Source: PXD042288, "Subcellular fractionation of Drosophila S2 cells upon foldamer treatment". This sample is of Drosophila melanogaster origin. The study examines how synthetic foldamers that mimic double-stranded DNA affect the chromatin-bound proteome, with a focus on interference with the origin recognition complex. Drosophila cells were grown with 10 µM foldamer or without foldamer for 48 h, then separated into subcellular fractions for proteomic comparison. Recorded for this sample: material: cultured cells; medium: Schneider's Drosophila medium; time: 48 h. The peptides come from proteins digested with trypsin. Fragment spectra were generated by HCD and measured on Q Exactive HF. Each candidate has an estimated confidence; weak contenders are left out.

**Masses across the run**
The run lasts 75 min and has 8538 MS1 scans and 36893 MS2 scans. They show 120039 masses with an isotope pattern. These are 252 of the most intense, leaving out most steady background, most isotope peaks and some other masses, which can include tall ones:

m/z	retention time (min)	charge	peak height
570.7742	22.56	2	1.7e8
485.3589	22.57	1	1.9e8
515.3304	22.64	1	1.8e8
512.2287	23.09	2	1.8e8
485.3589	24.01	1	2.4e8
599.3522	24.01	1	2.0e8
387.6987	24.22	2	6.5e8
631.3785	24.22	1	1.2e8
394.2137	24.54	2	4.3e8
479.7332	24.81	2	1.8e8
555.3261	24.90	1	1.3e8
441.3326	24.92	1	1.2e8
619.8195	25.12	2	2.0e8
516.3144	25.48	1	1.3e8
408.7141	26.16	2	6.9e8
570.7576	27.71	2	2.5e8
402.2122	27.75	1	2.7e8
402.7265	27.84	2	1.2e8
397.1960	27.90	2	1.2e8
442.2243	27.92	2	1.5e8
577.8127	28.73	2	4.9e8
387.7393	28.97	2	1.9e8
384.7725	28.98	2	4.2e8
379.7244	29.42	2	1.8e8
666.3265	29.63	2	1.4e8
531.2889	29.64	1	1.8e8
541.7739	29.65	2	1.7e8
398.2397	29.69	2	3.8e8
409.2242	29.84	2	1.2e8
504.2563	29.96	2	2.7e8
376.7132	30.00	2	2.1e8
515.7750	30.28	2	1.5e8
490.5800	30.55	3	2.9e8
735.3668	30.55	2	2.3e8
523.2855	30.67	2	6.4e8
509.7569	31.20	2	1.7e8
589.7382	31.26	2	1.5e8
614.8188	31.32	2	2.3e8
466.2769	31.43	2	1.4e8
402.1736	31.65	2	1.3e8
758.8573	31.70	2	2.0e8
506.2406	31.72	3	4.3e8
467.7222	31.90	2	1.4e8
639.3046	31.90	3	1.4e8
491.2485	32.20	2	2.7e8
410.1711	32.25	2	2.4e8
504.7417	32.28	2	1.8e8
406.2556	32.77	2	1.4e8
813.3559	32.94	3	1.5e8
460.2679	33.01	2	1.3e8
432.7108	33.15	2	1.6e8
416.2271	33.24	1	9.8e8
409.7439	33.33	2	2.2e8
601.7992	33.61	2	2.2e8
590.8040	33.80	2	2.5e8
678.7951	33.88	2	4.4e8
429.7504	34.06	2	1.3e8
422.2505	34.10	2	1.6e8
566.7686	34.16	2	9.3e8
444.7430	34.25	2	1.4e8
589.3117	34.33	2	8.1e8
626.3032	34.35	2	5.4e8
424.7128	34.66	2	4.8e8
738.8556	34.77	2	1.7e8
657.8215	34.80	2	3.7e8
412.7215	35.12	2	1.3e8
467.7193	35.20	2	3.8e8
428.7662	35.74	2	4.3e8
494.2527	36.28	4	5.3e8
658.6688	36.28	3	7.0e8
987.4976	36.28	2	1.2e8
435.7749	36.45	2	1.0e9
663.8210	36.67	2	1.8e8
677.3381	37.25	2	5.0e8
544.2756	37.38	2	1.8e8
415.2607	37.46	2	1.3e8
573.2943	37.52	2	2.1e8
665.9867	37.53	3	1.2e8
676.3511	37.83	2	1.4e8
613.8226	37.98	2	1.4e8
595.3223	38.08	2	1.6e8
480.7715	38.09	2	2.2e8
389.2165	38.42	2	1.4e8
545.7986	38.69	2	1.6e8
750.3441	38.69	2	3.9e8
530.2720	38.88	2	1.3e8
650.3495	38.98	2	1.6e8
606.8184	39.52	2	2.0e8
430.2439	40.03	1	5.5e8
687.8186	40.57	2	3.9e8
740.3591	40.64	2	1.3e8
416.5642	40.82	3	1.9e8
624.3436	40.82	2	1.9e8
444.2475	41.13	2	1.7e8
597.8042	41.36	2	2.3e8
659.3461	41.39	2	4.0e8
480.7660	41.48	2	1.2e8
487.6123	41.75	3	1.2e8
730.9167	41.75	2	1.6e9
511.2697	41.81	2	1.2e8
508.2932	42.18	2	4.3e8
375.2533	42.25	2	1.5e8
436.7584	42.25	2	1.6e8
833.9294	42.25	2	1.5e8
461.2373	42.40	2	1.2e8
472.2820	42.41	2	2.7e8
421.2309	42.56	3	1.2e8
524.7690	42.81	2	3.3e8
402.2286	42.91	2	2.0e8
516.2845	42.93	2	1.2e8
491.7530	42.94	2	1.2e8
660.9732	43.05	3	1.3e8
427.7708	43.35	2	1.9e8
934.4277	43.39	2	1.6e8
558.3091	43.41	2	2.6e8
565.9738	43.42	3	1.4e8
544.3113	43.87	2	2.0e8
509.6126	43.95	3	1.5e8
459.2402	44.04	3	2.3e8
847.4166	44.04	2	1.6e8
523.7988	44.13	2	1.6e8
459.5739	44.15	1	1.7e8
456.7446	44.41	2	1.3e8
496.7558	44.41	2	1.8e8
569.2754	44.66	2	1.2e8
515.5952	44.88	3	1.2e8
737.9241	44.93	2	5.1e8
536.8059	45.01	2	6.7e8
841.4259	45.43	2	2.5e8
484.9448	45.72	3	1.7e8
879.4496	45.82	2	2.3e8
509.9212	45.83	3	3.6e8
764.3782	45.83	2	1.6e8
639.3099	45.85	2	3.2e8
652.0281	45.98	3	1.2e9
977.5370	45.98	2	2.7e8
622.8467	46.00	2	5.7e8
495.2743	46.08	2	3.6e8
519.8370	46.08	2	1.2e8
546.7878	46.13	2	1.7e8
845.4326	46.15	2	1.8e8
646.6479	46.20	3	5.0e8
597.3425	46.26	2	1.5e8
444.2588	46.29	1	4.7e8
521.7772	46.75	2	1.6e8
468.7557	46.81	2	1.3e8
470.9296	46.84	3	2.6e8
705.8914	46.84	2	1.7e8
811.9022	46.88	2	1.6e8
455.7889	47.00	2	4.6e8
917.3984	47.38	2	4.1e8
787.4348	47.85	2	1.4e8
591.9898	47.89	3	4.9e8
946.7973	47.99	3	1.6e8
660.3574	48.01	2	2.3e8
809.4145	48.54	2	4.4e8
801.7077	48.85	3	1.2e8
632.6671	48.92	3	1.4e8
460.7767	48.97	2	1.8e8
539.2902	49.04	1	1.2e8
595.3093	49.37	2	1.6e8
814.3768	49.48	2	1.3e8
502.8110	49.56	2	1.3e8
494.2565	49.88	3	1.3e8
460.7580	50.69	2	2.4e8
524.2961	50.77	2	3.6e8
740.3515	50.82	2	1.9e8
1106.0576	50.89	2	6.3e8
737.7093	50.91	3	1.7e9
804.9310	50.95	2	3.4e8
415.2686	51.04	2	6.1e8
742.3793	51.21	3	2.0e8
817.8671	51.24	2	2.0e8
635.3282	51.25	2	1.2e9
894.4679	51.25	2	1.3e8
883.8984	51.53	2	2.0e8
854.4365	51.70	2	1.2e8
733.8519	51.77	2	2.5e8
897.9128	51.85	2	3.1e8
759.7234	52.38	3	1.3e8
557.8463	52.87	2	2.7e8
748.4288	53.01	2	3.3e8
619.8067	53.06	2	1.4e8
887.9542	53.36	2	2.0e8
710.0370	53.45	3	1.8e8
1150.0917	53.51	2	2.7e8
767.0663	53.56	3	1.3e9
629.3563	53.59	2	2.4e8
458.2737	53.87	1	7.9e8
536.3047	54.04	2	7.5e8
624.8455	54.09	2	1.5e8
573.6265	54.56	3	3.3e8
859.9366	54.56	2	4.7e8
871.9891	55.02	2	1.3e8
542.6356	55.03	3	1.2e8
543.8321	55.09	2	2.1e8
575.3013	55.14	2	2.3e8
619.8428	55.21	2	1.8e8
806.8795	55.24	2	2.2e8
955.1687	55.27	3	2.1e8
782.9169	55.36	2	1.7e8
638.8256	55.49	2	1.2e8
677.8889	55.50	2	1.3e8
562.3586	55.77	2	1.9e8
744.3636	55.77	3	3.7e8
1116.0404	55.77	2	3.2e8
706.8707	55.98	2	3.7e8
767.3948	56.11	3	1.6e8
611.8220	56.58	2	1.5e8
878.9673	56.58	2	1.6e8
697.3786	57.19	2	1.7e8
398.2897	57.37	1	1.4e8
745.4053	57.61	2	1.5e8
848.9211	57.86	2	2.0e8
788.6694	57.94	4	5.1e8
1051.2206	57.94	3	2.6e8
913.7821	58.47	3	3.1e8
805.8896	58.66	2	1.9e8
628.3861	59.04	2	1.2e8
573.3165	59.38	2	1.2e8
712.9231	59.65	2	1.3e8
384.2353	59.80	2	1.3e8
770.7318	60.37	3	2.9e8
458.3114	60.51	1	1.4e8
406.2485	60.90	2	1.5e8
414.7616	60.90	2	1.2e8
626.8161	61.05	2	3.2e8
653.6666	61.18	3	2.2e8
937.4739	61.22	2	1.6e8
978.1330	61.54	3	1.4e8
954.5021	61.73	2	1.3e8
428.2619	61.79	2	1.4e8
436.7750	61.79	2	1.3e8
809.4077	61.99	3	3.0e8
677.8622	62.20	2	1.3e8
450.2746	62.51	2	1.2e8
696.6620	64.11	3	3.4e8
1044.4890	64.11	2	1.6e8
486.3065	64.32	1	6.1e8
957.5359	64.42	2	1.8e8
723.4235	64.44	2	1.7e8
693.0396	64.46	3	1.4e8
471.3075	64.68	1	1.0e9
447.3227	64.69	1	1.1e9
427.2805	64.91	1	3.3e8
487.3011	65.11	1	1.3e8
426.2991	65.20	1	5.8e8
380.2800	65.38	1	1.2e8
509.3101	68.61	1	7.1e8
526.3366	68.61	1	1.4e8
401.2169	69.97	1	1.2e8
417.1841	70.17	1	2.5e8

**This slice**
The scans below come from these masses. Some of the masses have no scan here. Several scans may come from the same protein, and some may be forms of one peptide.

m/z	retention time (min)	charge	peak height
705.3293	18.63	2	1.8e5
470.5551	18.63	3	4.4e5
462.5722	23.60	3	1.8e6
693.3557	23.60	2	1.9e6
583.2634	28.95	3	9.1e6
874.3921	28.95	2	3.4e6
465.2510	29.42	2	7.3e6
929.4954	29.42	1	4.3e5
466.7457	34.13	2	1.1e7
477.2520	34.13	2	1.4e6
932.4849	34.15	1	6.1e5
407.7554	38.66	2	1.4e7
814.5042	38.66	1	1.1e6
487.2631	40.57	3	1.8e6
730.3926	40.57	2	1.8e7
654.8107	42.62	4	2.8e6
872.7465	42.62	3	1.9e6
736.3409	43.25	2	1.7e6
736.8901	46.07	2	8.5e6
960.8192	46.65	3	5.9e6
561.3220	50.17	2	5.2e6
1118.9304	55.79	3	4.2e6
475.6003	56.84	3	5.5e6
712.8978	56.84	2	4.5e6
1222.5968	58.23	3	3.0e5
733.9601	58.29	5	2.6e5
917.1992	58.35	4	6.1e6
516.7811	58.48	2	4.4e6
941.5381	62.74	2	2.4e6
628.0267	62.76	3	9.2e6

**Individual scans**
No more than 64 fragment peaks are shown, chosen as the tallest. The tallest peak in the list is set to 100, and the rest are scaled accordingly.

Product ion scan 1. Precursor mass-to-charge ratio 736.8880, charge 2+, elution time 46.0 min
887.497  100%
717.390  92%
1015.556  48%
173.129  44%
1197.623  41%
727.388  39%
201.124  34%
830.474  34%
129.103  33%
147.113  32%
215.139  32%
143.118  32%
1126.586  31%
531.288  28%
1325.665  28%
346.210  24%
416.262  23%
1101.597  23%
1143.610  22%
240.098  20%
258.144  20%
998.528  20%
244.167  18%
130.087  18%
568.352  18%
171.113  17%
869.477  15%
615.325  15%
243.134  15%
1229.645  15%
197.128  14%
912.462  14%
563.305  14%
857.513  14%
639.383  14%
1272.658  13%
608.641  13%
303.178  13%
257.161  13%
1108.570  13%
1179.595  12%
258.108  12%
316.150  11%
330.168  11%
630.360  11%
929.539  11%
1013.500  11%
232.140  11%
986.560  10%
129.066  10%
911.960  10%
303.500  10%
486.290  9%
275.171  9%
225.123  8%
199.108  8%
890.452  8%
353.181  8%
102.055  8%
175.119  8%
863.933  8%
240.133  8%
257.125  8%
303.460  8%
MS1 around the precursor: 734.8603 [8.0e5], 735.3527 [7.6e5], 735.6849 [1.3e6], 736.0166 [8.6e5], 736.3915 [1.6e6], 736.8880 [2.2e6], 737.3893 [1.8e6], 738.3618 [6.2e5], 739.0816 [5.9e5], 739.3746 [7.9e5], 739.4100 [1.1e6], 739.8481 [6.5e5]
Explained peaks: y1+ +R 175.119; y2+ +G 232.140; y3+ +A 303.178; y4+ +L 416.262; y5+ +D 531.288; y6+ +V 630.360; y7+ +S 717.390; y8+ +I 830.474; y9+ +G 887.497; y10+ +Q 1015.556; y11+ +Q 1143.610; y12+ +E 1272.658; b2+ +SL 201.124; b3+ +E 330.168; y9-H2O+ 869.477; y10-NH3+ 998.528; y11-NH3+ 1126.586; y11-H2O++ 563.305; a2+ 173.129; int(AG) 129.066; int(GI-CO) 143.118; int(GI) 171.113; int(LE-CO) 215.139; int(LE-H2O) 225.123; int(EQ-H2O) 240.098; int(GIS-H2O) 240.133; int(LE) 243.134; int(QQ) 257.125; int(EQ) 258.108; int(GIS) 258.144; immonium E 102.055
ID: SLEQQGISVDLAGR
Estimated probability: 0.99
Other possibilities: none found
Protein: Protein transport protein Sec31A (Sec31, A1Z7J6)

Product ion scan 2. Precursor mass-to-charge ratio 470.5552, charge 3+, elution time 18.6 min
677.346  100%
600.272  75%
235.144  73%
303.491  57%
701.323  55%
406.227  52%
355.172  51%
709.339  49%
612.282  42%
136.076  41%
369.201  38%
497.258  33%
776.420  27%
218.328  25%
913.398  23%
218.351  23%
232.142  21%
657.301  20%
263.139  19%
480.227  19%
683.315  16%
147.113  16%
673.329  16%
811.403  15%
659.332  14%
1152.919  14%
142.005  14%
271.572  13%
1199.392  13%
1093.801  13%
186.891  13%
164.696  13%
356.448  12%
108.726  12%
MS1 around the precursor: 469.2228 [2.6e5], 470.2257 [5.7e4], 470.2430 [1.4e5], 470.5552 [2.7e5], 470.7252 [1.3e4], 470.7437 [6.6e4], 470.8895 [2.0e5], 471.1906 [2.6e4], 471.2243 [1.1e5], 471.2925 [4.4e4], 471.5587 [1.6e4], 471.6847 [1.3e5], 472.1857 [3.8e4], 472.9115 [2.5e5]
Explained peaks: y2+ +GR 232.142; y3+ +H 369.201; y4+ +Q 497.258; y5+ +D 612.282; y6+ +P 709.339; y6++ 355.172; b5+ 600.272; b6+ +T 701.323; b8+ +PD 913.398; y4-NH3+ 480.227; b6-H2O+ 683.315; a6+ 673.329
ID: QRADETPDQHGR
Estimated probability: 0.99
Other possibilities: none found
Protein: Protein transport protein Sec31A (Sec31, A1Z7J6)

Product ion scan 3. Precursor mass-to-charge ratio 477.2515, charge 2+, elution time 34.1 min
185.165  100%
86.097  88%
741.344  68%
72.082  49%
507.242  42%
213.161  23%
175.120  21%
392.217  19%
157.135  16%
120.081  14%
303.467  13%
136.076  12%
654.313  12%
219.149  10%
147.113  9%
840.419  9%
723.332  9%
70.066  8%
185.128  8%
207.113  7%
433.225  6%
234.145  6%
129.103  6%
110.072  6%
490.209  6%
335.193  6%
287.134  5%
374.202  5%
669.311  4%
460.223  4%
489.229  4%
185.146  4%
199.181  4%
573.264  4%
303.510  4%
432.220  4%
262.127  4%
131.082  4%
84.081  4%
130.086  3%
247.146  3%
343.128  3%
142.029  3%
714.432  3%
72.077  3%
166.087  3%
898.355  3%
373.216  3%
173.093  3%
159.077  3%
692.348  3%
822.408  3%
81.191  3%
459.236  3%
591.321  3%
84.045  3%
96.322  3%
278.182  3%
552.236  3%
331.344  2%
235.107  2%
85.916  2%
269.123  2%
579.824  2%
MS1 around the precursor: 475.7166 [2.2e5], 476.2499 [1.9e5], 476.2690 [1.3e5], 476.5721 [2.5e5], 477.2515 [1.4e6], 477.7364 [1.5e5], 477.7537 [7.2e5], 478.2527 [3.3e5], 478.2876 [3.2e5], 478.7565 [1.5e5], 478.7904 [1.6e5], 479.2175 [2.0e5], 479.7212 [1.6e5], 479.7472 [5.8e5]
Explained peaks: y1+ +K 147.113; y2+ +S 234.145; y3+ +T 335.193; y4+ +G 392.217; y5+ +N[Deamidated] 507.242; y6+ +F 654.313; y7+ +S 741.344; y8+ +V 840.419; b2+ +LV 213.161; y1-H2O+ 129.103; y1-NH3+ 130.086; y4-H2O+ 374.202; y5-H2O+ 489.229; y5-NH3+ 490.209; y7-H2O+ 723.332; y8-H2O+ 822.408; a2+ 185.165; int(GT-CO) 131.082; int(GT) 159.077; int(SF-CO) 207.113; int(SF) 235.107; immonium V 72.082; immonium K-NH3 84.081; immonium L/I 86.097; immonium F 120.081
ID: LVSFN[Deamidated]GTSK
Estimated probability: 0.99
Other possibilities: none found
Protein: Protein transport protein Sec31A (Sec31, A1Z7J6)

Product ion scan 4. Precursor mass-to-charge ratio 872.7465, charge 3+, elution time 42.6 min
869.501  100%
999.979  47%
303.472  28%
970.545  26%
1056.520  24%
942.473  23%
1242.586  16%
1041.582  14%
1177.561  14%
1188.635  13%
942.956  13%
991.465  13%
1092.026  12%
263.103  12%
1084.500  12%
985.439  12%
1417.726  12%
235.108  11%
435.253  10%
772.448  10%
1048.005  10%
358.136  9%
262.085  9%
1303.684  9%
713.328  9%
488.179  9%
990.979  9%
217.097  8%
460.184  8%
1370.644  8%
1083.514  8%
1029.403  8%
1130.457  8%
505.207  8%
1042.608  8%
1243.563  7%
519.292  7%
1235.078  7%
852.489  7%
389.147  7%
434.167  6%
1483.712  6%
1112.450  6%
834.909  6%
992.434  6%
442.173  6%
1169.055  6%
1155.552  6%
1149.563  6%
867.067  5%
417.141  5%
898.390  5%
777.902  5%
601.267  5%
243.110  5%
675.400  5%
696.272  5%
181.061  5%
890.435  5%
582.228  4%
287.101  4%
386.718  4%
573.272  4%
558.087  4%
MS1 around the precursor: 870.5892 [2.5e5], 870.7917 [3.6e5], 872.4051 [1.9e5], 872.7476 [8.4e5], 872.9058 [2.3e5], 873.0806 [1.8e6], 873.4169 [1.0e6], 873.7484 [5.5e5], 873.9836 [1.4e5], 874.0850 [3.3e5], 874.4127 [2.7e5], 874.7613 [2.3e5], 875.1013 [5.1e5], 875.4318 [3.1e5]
Explained peaks: y4+ 519.292; y5+ +R 675.400; y6+ +P 772.448; y7+ +P 869.501; y7++ 435.253; y8+ +T 970.545; y9+ +A 1041.582; y10+ +F 1188.635; y11+ +D 1303.684; y12+ +N 1417.726; y13++ +H 777.902; y14++ +N 834.909; y16++ +SQ 942.473; y17++ +D 999.979; y18++ +I 1056.520; y19++ +A 1092.026; y21++ +GN 1177.561; y22++ +D 1235.078; b2+ +FD 263.103; b4+ +GN 434.167; b5+ +A 505.207; y15-NH3++ 890.435; y17-H2O++ 990.979; y17-NH3++ 991.465; y18-NH3++ 1048.005; y19-NH3++ 1083.514; y21-NH3++ 1169.055; b4-NH3+ 417.141; b5-NH3+ 488.179; b6-NH3+ 601.267; a2+ 235.108; precursor-NH3+++ 867.067; int(QN) 243.110; int(DGN) 287.101; int(DGNA) 358.136
ID: FDGNAIDSQNHNDFATPPRPQFK
Estimated probability: 0.99
Other possibilities: none found
Protein: Protein transport protein Sec31A (Sec31, A1Z7J6)

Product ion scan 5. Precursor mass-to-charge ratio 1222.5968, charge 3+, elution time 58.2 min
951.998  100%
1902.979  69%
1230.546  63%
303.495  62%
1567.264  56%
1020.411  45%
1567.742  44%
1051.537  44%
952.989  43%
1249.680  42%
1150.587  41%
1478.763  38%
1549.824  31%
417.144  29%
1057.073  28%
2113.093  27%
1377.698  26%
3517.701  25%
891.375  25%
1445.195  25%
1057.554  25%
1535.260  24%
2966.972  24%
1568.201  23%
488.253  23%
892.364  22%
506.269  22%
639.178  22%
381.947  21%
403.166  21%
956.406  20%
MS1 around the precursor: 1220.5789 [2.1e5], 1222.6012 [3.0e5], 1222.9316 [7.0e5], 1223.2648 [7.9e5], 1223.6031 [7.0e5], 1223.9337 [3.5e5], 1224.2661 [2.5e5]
Explained peaks: y9+ 1051.537; y10+ +V 1150.587; y11+ +V 1249.680; y13+ +TQ 1478.763; y14+ +A 1549.824; y17+ +PQQ 1902.979; y17++ 951.998; y19+ +PI 2113.093; y19++ 1057.073; y5-NH3+ 506.269; int(PGM[Oxidation]D) 417.144
ID: IADSFPGM[Oxidation]DQFAQEPIPQQATQVVYHDLAHAPK
Estimated probability: 0.60
Other possibilities: none found
Protein: Protein transport protein Sec31A (Sec31, A1Z7J6), if the peptide is right

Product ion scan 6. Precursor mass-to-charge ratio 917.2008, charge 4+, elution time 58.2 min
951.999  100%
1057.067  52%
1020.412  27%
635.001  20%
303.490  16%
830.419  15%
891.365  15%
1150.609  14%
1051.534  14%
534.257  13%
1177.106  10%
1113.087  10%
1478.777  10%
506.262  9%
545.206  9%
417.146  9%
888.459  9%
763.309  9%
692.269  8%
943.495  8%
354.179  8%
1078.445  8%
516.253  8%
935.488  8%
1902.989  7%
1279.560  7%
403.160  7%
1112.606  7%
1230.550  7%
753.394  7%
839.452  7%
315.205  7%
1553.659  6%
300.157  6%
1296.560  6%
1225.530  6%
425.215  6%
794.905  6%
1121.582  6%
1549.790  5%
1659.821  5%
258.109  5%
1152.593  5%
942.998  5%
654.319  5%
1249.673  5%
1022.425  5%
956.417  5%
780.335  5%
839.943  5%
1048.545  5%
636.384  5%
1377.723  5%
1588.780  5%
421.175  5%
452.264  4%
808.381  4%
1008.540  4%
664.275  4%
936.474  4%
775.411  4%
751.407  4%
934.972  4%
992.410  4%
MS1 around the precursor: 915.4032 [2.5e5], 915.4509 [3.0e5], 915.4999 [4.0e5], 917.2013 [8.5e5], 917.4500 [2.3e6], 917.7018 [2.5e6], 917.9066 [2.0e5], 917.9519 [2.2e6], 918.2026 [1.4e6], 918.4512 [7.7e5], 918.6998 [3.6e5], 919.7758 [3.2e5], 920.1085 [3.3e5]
Explained peaks: y3+ +APK 315.205; y4+ +H 452.264; y6+ +LA 636.384; y7+ +D 751.407; y9+ +YH 1051.534; y10+ +V 1150.609; y11+ +V 1249.673; y12+ +Q 1377.723; y13+ +T 1478.777; y14++ +A 775.411; y15++ +Q 839.452; y17+ +PQ 1902.989; y17++ 951.999; y17+++ 635.001; y18++ +I 1008.540; y19++ +P 1057.067; y20++ +E 1121.582; b3+ +IAD 300.157; b5+ +SF 534.257; b10+ 1078.445; b11+ +F 1225.530; b12+ +A 1296.560; b14+ +QE 1553.659; y17-H2O++ 942.998; y17-NH3++ 943.495; y19-NH3++ 1048.545; y20-NH3++ 1113.087; y21-NH3++ 1177.106; b5-H2O+ 516.253; a5+ 506.262; int(QE) 258.109; int(PQQ) 354.179; int(PGM[Oxidation]D) 417.146; int(ADSF) 421.175; int(PQQA) 425.215; int(PGM[Oxidation]DQ) 545.206; int(PQQATQ) 654.319; int(PGM[Oxidation]DQF) 692.269
ID: IADSFPGM[Oxidation]DQFAQEPIPQQATQVVYHDLAHAPK
Estimated probability: 0.98
Other possibilities: none found
Protein: Protein transport protein Sec31A (Sec31, A1Z7J6)

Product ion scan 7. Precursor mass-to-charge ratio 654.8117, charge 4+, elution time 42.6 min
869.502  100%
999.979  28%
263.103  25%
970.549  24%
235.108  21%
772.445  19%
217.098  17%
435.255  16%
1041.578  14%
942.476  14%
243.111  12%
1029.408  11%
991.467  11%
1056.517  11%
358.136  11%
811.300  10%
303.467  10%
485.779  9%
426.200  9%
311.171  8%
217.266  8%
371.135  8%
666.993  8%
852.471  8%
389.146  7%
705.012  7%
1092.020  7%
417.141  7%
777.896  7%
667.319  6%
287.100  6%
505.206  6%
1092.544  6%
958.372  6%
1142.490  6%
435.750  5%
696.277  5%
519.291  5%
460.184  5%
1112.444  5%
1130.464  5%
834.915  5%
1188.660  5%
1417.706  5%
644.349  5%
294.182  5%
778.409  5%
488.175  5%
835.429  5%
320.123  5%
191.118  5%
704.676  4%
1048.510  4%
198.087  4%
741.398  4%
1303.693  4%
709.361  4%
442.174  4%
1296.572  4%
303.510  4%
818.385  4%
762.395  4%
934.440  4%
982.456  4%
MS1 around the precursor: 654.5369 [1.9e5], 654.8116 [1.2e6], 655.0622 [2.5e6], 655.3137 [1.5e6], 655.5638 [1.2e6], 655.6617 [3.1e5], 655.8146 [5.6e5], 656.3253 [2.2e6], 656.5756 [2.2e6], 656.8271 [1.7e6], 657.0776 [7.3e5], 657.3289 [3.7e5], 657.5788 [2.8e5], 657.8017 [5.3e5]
Same neutral mass as scan 4, in a different charge state and at about the same time. The peaks in common include scan 4's y11+, y12+, y13++, y14++, y16++, y17++, y18++ and y19++.
Explained peaks: y2+ +FK 294.182; y4+ +PQ 519.291; y6+ +PR 772.445; y7+ +P 869.502; y7++ 435.255; y8+ +T 970.549; y8++ 485.779; y9+ +A 1041.578; y10+ +F 1188.660; y11+ +D 1303.693; y12+ +N 1417.706; y12++ 709.361; y13++ +H 777.896; y14++ +N 834.915; y16++ +SQ 942.476; y17++ +D 999.979; y17+++ 666.993; y18++ +I 1056.517; y18+++ 704.676; y19++ +A 1092.020; b2+ +FD 263.103; b3+ +G 320.123; b5+ +NA 505.206; y7-NH3+ 852.471; y17-NH3++ 991.467; b4-NH3+ 417.141; b5-NH3+ 488.175; a2+ 235.108; int(QN) 243.111; int(DGN) 287.100; int(DGNA) 358.136; y18+++ isotope 705.012
ID: FDGNAIDSQNHNDFATPPRPQFK
Estimated probability: 0.99
Other possibilities: none found
Protein: Protein transport protein Sec31A (Sec31, A1Z7J6)

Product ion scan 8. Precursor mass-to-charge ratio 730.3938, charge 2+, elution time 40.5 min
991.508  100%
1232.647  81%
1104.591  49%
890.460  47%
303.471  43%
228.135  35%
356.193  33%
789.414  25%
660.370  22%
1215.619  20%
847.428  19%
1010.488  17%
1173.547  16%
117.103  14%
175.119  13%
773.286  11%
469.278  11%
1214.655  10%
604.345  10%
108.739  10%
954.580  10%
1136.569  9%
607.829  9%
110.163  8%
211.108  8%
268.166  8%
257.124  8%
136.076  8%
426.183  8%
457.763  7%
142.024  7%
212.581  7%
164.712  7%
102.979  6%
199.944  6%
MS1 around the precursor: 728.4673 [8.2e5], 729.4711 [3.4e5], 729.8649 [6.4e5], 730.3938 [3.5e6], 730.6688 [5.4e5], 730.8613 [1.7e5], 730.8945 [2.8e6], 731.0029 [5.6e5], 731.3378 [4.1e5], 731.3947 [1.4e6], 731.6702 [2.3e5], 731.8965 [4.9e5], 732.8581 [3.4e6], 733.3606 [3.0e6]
Explained peaks: y1+ +R 175.119; y6+ 660.370; y7+ +E 789.414; y8+ +T 890.460; y9+ +T 991.508; y10+ +L 1104.591; y11+ +Q 1232.647; b2+ +VQ 228.135; b3+ +Q 356.193; b4+ +L 469.278; y11-NH3+ 1215.619; y11-H2O++ 607.829; b2-NH3+ 211.108; int(QQ) 257.124
ID: VQQLTTESALVDR
Estimated probability: 0.99
Other possibilities: none found
Protein: Protein transport protein Sec31A (Sec31, A1Z7J6)

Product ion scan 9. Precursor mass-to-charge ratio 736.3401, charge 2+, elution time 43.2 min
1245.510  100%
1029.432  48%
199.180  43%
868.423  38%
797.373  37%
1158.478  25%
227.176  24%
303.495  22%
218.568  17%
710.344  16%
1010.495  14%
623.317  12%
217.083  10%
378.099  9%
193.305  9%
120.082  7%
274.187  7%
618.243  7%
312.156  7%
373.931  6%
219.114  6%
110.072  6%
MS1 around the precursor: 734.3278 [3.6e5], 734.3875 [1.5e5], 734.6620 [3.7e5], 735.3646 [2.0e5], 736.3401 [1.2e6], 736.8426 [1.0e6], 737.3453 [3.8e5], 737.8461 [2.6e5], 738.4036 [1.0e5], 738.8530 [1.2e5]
Explained peaks: y5+ 623.317; y6+ +S 710.344; y7+ +S 797.373; y8+ +A 868.423; y9+ +C[+58.0055] 1029.432; y10+ +E 1158.478; y11+ +S 1245.510; b2+ +LL 227.176; a2+ 199.180; int(SE) 217.083; int(SEC[+58.0055]) 378.099; immonium F 120.082
ID: LLSEC[+58.0055]ASSAEFTR
Estimated probability: 0.90
Other possibilities: none found
Protein: Protein transport protein Sec31A (Sec31, A1Z7J6)

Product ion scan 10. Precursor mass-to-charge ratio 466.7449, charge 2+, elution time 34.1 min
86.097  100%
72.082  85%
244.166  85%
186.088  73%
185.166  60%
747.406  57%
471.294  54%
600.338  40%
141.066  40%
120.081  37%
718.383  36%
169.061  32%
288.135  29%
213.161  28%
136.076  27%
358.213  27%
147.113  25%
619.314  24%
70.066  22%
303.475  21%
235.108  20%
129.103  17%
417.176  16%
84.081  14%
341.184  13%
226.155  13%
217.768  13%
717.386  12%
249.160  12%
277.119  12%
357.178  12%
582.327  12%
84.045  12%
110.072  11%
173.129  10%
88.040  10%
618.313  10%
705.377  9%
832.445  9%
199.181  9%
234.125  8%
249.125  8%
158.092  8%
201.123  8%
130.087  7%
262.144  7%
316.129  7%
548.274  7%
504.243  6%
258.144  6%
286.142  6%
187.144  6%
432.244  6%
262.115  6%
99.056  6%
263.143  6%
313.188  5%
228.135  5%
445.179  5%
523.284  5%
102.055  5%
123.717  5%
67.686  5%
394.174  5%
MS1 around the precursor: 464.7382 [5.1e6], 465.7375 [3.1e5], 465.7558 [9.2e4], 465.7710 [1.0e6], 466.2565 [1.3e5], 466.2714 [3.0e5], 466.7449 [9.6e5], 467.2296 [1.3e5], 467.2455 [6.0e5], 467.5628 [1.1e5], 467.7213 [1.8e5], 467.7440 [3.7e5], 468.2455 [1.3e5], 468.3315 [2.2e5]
Explained peaks: y1+ +K 147.113; y2+ +P 244.166; y3+ +N 358.213; y4+ +L 471.294; y5+ +E 600.338; y6+ +F 747.406; b2+ +AN 186.088; y1-H2O+ 129.103; y1-NH3+ 130.087; y2-H2O+ 226.155; y3-NH3+ 341.184; y5-H2O+ 582.327; b2-NH3+ 169.061; b3-NH3+ 316.129; a2+ 158.092; int(LN) 228.135; int(FE-CO) 249.125; int(FE) 277.119; int(ELN) 357.178; int(NFEL) 504.243; immonium P 70.066; immonium E-H2O 84.045; immonium K-NH3 84.081; immonium L/I 86.097; immonium E 102.055; immonium F 120.081
ID: ANFELNPK
Estimated probability: 0.99
Other possibilities: none found
Protein: Protein transport protein Sec31A (Sec31, A1Z7J6)

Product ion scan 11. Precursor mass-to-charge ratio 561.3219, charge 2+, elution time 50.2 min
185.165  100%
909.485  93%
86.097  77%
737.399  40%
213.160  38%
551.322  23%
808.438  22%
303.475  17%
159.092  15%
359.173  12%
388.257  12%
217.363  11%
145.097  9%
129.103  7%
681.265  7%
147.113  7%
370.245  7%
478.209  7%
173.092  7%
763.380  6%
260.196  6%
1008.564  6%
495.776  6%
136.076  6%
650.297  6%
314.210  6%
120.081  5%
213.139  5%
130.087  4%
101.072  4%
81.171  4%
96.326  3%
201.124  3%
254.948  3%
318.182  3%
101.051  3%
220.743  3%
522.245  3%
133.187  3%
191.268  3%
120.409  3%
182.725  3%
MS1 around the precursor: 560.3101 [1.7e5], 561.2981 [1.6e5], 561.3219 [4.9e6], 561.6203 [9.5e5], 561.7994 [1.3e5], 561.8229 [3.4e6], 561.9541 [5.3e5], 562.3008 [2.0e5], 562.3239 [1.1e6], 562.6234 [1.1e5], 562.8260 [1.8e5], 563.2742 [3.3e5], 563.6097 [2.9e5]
Explained peaks: y1+ +K 147.113; y2+ +L 260.196; y3+ +Q 388.257; y4+ +Y 551.322; y5+ +W 737.399; y6+ +A 808.438; y7+ +T 909.485; y8+ +V 1008.564; b2+ +LV 213.160; b3+ +T 314.210; y1-H2O+ 129.103; y1-NH3+ 130.087; y3-H2O+ 370.245; y8-H2O++ 495.776; a2+ 185.165; int(TA-CO) 145.097; int(TA) 173.092; int(VT) 201.124; int(TAW) 359.173; int(WYQ) 478.209; immonium L/I 86.097; immonium Q 101.072; immonium Y 136.076; immonium W 159.092
ID: LVTAWYQLK
Estimated probability: 0.99
Other possibilities: none found
Protein: Protein transport protein Sec31A (Sec31, A1Z7J6)

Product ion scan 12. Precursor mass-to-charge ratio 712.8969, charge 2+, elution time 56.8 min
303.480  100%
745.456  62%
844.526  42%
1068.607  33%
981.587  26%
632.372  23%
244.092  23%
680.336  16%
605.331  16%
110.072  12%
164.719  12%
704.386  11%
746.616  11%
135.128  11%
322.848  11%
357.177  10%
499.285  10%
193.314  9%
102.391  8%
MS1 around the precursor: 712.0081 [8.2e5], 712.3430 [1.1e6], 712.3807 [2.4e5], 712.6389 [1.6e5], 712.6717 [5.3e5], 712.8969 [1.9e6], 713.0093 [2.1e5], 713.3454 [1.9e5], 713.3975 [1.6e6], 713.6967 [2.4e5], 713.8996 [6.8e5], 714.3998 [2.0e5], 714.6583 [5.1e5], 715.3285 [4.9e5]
Explained peaks: y6+ 632.372; y7+ +I 745.456; y8+ +V 844.526; y9+ +H 981.587; y10+ +S 1068.607; b2+ +NE 244.092; b3+ +L 357.177; b6+ +SHV 680.336; precursor-NH3++ 704.386; immonium H 110.072
ID: NELSHVISALVSR
Estimated probability: 0.99
Other possibilities: none found
Protein: Protein transport protein Sec31A (Sec31, A1Z7J6)

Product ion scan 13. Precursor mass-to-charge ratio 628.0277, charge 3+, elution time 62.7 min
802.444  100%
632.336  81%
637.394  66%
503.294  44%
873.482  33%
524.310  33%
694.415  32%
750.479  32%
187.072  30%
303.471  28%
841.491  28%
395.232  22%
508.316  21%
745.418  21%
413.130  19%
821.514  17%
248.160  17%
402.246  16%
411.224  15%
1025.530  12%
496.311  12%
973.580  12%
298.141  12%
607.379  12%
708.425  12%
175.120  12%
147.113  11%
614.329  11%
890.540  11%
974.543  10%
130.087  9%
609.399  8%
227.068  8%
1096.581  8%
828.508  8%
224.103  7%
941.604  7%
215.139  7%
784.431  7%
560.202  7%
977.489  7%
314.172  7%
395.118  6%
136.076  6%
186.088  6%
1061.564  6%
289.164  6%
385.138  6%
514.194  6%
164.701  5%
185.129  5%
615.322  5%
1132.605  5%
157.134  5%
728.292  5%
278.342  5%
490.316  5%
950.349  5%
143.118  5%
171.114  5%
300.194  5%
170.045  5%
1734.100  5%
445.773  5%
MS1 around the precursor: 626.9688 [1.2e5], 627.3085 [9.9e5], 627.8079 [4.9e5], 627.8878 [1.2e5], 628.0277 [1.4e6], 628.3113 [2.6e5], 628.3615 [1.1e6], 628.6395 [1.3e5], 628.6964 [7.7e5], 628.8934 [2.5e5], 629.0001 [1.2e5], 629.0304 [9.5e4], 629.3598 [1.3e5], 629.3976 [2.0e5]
Explained peaks: y1+ +R 175.120; y2+ +N 289.164; y3+ +L 402.246; y4+ +T 503.294; y5+ +E 632.336; y6+ +I 745.418; y7+ +G 802.444; y8+ +A 873.482; y10+ +ST 1061.564; y11+ +A 1132.605; b4+ 411.224; b5+ +L 524.310; b6+ +I 637.394; b7+ +I 750.479; b8+ +A 821.514; y5-H2O+ 614.329; y7-H2O+ 784.431; b9-H2O+ 890.540; a5+ 496.311; a6+ 609.399; int(GI-CO) 143.118; int(AL-CO) 157.134; int(GI) 171.114; int(AL) 185.129; int(TL) 215.139; int(PEA) 298.141; int(EAL) 314.172
ID: IPEALIIASTAGIETLNR
Estimated probability: 0.99
Other possibilities: none found
Protein: Protein transport protein Sec31A (Sec31, A1Z7J6)

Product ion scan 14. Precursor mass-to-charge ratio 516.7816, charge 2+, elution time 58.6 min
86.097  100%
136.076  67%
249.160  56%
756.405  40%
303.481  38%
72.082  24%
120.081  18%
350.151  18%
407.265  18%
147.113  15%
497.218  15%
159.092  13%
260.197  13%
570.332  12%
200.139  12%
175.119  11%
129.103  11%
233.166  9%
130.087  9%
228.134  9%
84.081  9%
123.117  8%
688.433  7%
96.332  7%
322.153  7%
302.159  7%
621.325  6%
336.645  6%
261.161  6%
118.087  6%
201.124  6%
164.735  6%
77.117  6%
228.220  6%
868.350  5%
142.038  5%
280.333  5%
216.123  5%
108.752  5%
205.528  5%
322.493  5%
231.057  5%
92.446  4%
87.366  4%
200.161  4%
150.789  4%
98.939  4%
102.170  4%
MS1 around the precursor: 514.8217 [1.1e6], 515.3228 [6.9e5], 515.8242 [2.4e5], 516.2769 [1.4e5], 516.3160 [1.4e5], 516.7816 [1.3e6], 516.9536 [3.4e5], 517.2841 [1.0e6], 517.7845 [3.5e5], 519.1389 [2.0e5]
Explained peaks: y1+ +K 147.113; y2+ +I 260.197; y3+ +F 407.265; y4+ +Y 570.332; y5+ +W 756.405; y1-H2O+ 129.103; y1-NH3+ 130.087; a2+ 249.160; int(FI-CO) 233.166; int(FI) 261.161; int(WY-CO) 322.153; int(WY) 350.151; int(WYF) 497.218; immonium K-NH3 84.081; immonium L/I 86.097; immonium F 120.081; immonium Y 136.076; immonium W 159.092
ID: YIWYFIK
Estimated probability: 0.98
Other possibilities: none found
Protein: Protein transport protein Sec31A (Sec31, A1Z7J6)

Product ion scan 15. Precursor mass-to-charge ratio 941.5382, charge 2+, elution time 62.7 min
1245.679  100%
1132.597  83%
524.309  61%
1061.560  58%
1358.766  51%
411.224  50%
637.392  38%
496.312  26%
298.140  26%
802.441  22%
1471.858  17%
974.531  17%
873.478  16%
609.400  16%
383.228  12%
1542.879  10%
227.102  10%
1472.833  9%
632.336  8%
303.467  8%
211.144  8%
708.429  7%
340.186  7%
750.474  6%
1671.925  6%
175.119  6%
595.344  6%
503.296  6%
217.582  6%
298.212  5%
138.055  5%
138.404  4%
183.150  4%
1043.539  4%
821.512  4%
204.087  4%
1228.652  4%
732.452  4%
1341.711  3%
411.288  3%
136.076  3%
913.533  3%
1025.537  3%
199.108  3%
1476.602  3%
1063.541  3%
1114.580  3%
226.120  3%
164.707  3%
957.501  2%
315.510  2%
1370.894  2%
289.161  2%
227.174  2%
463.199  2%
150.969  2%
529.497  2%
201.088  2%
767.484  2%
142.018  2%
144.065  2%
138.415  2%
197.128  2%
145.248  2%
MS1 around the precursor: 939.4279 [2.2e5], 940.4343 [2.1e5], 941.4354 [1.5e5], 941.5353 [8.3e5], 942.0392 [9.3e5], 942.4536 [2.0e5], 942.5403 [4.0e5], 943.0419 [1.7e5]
The same neutral mass as scan 13, in a different charge state and at about the same time. The peaks in common include that scan's y1+, y2+, y4+, y5+, y7+, y8+, y10+ and y11+.
Explained peaks: y1+ +R 175.119; y2+ +N 289.161; y4+ +TL 503.296; y5+ +E 632.336; y7+ +GI 802.441; y8+ +A 873.478; y9+ +T 974.531; y10+ +S 1061.560; y11+ +A 1132.597; y12+ +I 1245.679; y13+ +I 1358.766; y14+ +L 1471.858; y15+ +A 1542.879; y16+ +E 1671.925; b2+ +IP 211.144; b3+ +E 340.186; b4+ +A 411.224; b5+ +L 524.309; b6+ +I 637.392; b7+ +I 750.474; b8+ +A 821.512; y9-NH3+ 957.501; y10-H2O+ 1043.539; y11-H2O+ 1114.580; y12-NH3+ 1228.652; a2+ 183.150; a4+ 383.228; a5+ 496.312; a6+ 609.400; int(PE-CO) 199.108; int(EA) 201.088; int(PE) 227.102; int(LI) 227.174; int(PEA) 298.140; int(ALI) 298.212
ID: IPEALIIASTAGIETLNR
Estimated probability: 0.99
Other possibilities: none found
Protein: Protein transport protein Sec31A (Sec31, A1Z7J6)

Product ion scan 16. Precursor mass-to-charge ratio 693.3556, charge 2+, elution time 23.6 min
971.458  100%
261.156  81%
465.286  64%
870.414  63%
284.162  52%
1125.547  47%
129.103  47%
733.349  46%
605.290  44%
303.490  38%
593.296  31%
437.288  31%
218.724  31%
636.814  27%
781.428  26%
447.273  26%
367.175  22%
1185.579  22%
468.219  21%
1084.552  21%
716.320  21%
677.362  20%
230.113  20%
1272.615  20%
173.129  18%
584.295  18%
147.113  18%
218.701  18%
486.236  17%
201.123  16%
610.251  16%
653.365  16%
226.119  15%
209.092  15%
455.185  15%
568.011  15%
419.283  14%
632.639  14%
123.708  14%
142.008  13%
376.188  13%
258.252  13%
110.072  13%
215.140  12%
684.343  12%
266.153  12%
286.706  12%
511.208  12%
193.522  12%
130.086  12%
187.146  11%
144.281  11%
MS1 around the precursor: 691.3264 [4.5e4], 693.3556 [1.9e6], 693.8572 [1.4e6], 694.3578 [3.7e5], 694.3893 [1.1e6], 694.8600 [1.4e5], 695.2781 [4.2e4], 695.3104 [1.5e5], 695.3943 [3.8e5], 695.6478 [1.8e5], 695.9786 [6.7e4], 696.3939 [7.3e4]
Explained peaks: y1+ +K 147.113; y2+ +N 261.156; y3+ +D 376.188; y5+ +TQ 605.290; y6+ +Q 733.349; y6++ 367.175; y7+ +H 870.414; y8+ +T 971.458; y8++ 486.236; y9+ +L 1084.552; y10+ +T 1185.579; y10++ 593.296; y11+ +S 1272.615; y11++ 636.814; b2+ +IS 201.123; b6+ 653.365; b7+ +Q 781.428; b10+ +TQD 1125.547; y1-H2O+ 129.103; y1-NH3+ 130.086; y6-NH3+ 716.320; y10-H2O++ 584.295; b3-H2O+ 284.162; a2+ 173.129; precursor-H2O++ 684.343; int(TL-CO) 187.146; int(TL) 215.140; int(QT) 230.113; int(THQT) 468.219; immonium H 110.072
ID: ISTLTHQTQDNK
Estimated probability: 0.99
Other possibilities: none found
Protein: Protein transport protein Sec31A (Sec31, A1Z7J6)

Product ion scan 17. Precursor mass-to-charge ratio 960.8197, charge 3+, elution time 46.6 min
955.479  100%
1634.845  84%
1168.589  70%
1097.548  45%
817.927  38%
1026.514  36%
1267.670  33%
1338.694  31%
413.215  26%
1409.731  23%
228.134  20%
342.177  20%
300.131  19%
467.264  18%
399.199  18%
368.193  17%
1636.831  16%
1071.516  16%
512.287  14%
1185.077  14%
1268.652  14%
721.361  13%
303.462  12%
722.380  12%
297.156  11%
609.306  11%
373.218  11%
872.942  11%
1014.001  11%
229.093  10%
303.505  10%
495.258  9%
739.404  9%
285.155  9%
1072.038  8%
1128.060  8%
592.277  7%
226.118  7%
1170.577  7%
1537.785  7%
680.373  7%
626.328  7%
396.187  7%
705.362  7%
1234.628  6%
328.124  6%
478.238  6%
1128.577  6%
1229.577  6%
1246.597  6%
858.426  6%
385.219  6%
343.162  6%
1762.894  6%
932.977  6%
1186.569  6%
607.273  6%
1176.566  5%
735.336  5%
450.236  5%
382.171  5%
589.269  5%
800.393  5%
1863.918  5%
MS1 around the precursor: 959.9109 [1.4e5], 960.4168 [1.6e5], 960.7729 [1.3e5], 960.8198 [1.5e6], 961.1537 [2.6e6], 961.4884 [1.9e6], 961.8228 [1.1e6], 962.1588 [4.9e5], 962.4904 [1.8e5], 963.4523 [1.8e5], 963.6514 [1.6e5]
Explained peaks: y3+ +PTR 373.218; y6+ +GYQ 721.361; y7+ +H 858.426; y8+ +P 955.479; y8++ 478.238; y9+ +A 1026.514; y10+ +A 1097.548; y11+ +A 1168.589; y12+ +V 1267.670; y13+ +A 1338.694; y14+ +A 1409.731; y14++ 705.362; y15+ +Q 1537.785; y16+ +P 1634.845; y16++ 817.927; y17+ +Q 1762.894; y18+ +T 1863.918; y19++ +Y 1014.001; y20++ +D 1071.516; y21++ +L 1128.060; y22++ +N 1185.077; y23++ +V 1234.628; b2+ +IN 228.134; b3+ +N 342.177; b4+ +A 413.215; b5+ +V 512.287; b6+ +N 626.328; b7+ +L 739.404; b11+ 1246.597; y17-H2O++ 872.942; y22-NH3++ 1176.566; b4-NH3+ 396.187; b5-NH3+ 495.258; b6-NH3+ 609.306; b7-NH3+ 722.380; b11-NH3+ 1229.577; b21-NH3++ 1072.038; a4+ 385.219; int(QP) 226.118; int(NN) 229.093; int(NAV) 285.155; int(PQA) 297.156; int(NNA) 300.131; int(NLD) 343.162; int(PQAA) 368.193; int(NNAV) 399.199; int(PQAAV) 467.264
ID: INNAVNLDYTQPQAAVAAAPHGYQPTR
Estimated probability: 0.99
Other possibilities: none found
Protein: Protein transport protein Sec31A (Sec31, A1Z7J6)

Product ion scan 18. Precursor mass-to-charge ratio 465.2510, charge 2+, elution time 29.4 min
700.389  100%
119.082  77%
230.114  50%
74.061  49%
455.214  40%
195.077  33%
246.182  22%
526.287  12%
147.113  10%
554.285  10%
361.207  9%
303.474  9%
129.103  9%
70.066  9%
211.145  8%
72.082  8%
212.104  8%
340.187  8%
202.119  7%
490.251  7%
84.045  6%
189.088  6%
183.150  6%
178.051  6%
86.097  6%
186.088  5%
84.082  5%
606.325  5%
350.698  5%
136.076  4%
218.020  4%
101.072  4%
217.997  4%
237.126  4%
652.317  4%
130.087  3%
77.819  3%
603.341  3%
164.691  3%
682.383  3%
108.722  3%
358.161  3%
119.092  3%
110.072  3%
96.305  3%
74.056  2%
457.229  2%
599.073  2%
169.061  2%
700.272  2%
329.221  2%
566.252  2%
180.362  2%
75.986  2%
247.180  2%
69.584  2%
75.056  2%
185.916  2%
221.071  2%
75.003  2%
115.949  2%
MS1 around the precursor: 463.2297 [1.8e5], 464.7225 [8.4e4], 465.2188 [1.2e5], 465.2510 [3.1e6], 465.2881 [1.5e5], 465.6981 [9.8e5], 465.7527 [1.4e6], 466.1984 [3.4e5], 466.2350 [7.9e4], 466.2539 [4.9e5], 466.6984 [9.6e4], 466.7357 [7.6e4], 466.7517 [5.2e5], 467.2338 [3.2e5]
Explained peaks: y1+ +K 147.113; y2+ +V 246.182; y3+ +D 361.207; y4+ +E 490.251; y5+ +L 603.341; y6+ +P 700.389; y6++ 350.698; b2+ +TQ 230.114; y1-H2O+ 129.103; y1-NH3+ 130.087; y6-H2O+ 682.383; b2-H2O+ 212.104; a1+ 74.061; a2+ 202.119; int(PL-CO) 183.150; int(PL) 211.145; int(PLE) 340.187; int(LED) 358.161; int(PLED) 455.214; int(LEDV) 457.229; int(PLEDV) 554.285; immonium P 70.066; immonium V 72.082; immonium E-H2O 84.045; immonium K-NH3 84.082; immonium L/I 86.097; immonium Q 101.072
ID: TQPLEDVK
Estimated probability: 0.99
Other possibilities: none found
Protein: Protein transport protein Sec31A (Sec31, A1Z7J6)

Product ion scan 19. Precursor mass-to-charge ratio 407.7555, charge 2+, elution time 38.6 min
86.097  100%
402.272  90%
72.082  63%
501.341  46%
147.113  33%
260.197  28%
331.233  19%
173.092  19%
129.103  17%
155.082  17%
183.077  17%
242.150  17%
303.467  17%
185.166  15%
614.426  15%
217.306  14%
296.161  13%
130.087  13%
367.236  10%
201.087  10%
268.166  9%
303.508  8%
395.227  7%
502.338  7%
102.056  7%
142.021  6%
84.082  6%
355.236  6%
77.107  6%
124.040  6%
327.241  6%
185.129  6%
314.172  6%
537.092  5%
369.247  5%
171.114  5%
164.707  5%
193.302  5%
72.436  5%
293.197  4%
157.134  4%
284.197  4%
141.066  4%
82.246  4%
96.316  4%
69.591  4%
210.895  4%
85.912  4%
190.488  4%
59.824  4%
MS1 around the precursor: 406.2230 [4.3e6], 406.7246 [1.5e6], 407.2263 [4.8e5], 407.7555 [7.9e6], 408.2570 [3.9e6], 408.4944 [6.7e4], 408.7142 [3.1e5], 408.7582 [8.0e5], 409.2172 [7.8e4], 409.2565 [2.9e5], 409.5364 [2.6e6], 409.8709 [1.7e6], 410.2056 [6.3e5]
Explained peaks: y1+ +K 147.113; y2+ +L 260.197; y3+ +A 331.233; y4+ +A 402.272; y5+ +V 501.341; y6+ +L 614.426; b2+ +EA 201.087; b3+ +L 314.172; y1-H2O+ 129.103; y1-NH3+ 130.087; b2-H2O+ 183.077; b3-H2O+ 296.161; b4-H2O+ 395.227; a1+ 102.056; a2+ 173.092; int(AL-CO) 157.134; int(VA) 171.114; int(AL) 185.129; int(VAA) 242.150; int(ALV) 284.197; int(ALVA) 355.236; immonium V 72.082; immonium K-NH3 84.082; immonium L/I 86.097
ID: EALVAALK
Estimated probability: 0.99
Other possibilities: none found
Protein: Protein transport protein Sec31A (Sec31, A1Z7J6)

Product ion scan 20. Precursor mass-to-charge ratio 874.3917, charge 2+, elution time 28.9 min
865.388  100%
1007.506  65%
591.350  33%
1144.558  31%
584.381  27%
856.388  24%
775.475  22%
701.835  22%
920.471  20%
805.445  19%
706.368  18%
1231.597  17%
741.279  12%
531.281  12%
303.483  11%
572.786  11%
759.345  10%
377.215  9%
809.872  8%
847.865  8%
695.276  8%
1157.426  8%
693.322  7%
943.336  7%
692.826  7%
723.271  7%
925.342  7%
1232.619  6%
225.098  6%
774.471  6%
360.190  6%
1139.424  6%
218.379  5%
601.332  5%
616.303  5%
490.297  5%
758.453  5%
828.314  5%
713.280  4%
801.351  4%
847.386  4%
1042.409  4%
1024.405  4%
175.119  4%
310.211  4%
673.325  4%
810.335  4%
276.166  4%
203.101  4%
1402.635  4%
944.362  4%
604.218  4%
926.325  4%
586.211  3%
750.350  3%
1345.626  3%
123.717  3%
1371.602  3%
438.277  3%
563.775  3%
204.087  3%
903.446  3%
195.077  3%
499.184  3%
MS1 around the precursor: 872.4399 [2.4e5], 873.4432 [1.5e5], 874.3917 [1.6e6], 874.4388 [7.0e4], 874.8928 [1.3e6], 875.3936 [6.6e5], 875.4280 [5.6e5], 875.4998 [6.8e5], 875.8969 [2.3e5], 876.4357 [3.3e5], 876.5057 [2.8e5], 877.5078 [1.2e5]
Explained peaks: y1+ +R 175.119; y2+ +T 276.166; y3+ +T 377.215; y4+ +L 490.297; y5+ +T 591.350; y6+ +D 706.368; y7+ +V 805.445; y8+ +D 920.471; y9+ +S 1007.506; y10+ +H 1144.558; y10++ 572.786; y11+ +S 1231.597; y11++ 616.303; y12+ +N 1345.626; y12++ 673.325; y13+ +G 1402.635; y13++ 701.835; y14++ +D 759.345; y15++ +T 809.872; b6+ 604.218; b7+ +H 741.279; b8+ +S 828.314; b9+ +D 943.336; b10+ +V 1042.409; b11+ +D 1157.426; y3-NH3+ 360.190; y8-NH3+ 903.446; y10-H2O++ 563.775; y13-H2O++ 692.826; y13-NH3++ 693.322; y14-H2O++ 750.350; y15-NH3++ 801.351; b5-H2O+ 499.184; b6-H2O+ 586.211; b7-H2O+ 723.271; b9-H2O+ 925.342; b9-NH3+ 926.325; b10-H2O+ 1024.405; b11-H2O+ 1139.424; a2+ 203.101; precursor-H2O++ 865.388; int(SH) 225.098
ID: ETDGNSHSDVDTLTTR
Estimated probability: 0.99
Other possibilities: none found
Protein: Protein transport protein Sec31A (Sec31, A1Z7J6)

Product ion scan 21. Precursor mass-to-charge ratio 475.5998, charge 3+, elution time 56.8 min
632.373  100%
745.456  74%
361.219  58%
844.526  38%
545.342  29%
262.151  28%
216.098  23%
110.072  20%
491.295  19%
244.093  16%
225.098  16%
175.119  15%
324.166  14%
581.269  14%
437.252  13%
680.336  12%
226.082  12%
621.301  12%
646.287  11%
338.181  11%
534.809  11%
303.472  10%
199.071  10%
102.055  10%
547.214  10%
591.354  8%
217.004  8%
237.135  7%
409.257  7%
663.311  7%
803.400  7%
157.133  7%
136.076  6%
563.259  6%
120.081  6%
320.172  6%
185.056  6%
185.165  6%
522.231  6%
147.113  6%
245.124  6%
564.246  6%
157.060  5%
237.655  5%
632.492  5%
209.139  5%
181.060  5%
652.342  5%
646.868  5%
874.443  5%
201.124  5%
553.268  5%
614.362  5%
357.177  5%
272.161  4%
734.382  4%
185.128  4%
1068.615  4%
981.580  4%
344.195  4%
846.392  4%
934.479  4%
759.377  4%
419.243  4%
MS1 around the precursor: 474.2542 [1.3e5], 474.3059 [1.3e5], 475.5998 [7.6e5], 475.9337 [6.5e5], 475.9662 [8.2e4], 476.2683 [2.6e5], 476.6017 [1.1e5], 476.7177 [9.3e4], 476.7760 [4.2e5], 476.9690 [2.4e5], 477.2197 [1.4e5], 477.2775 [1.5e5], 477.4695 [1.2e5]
The same neutral mass as scan 12, at another charge and at about the same time. The peaks in common include scan 12's b2+, b3+, b6+, y6+, y7+, y8+, y9+ and y10+.
Explained peaks: y1+ +R 175.119; y2+ +S 262.151; y3+ +V 361.219; y4++ +L 237.655; y5+ +A 545.342; y6+ +S 632.373; y7+ +I 745.456; y8+ +V 844.526; y9+ +H 981.580; y9++ 491.295; y10+ +S 1068.615; y10++ 534.809; y11++ +L 591.354; b2+ +NE 244.093; b3+ +L 357.177; b5+ +SH 581.269; b6+ +V 680.336; y2-NH3+ 245.124; y3-NH3+ 344.195; y6-H2O+ 614.362; y12-H2O++ 646.868; b2-H2O+ 226.082; b5-H2O+ 563.259; b5-NH3+ 564.246; b6-NH3+ 663.311; a2+ 216.098; a5+ 553.268; a6+ 652.342; int(AL-CO) 157.133; int(AL) 185.128; int(LS) 201.124; int(HV-CO) 209.139; int(SH) 225.098; int(HV) 237.135; int(ISA) 272.161; int(LSH-H2O) 320.172; int(SHV) 324.166; int(LSH) 338.181; int(LSHV) 437.252; immonium E 102.055; immonium H 110.072
ID: NELSHVISALVSR
Estimated probability: 0.99
Other possibilities: none found
Protein: Protein transport protein Sec31A (Sec31, A1Z7J6)

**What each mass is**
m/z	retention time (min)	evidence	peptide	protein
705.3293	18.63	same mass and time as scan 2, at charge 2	QRADETPDQHGR	Sec31
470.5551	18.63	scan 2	QRADETPDQHGR	Sec31
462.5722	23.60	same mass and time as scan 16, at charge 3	ISTLTHQTQDNK	Sec31
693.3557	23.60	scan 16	ISTLTHQTQDNK	Sec31
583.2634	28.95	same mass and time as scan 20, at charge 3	ETDGNSHSDVDTLTTR	Sec31
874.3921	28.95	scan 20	ETDGNSHSDVDTLTTR	Sec31
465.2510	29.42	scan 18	TQPLEDVK	Sec31
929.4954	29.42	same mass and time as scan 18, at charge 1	TQPLEDVK	Sec31
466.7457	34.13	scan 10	ANFELNPK	Sec31
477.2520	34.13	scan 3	LVSFN[Deamidated]GTSK	Sec31
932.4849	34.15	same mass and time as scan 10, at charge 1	ANFELNPK	Sec31
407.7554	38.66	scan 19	EALVAALK	Sec31
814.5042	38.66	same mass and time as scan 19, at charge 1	EALVAALK	Sec31
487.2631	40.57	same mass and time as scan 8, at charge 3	VQQLTTESALVDR	Sec31
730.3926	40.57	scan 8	VQQLTTESALVDR	Sec31
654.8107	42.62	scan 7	FDGNAIDSQNHNDFATPPRPQFK	Sec31
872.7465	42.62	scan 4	FDGNAIDSQNHNDFATPPRPQFK	Sec31
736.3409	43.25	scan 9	LLSEC[+58.0055]ASSAEFTR	Sec31
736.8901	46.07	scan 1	SLEQQGISVDLAGR	Sec31
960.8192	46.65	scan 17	INNAVNLDYTQPQAAVAAAPHGYQPTR	Sec31
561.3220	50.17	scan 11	LVTAWYQLK	Sec31
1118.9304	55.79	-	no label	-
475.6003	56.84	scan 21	NELSHVISALVSR	Sec31
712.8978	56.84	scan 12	NELSHVISALVSR	Sec31
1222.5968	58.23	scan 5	IADSFPGM[Oxidation]DQFAQEPIPQQATQVVYHDLAHAPK (uncertain)	Sec31, if the peptide is right
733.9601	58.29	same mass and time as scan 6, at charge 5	IADSFPGM[Oxidation]DQFAQEPIPQQATQVVYHDLAHAPK	Sec31
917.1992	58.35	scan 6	IADSFPGM[Oxidation]DQFAQEPIPQQATQVVYHDLAHAPK	Sec31
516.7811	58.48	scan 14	YIWYFIK	Sec31
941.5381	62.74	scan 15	IPEALIIASTAGIETLNR	Sec31
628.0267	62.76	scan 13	IPEALIIASTAGIETLNR	Sec31

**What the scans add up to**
- Scans 1, 2, 3, 4, 6, 7, 8, 9, 10, 11, 12, 13, 14, 15, 16, 17, 18, 19, 20 and 21: 17 peptides of Protein transport protein Sec31A (Sec31, A1Z7J6). These scans cover residues 159-166, 344-376, 392-400, 404-416, 435-461, 485-535, 568-585, 596-608, 624-631, 648-660, 675-683, 712-725 and 772-798 of its 1241 residues. Scan 5 may belong here too.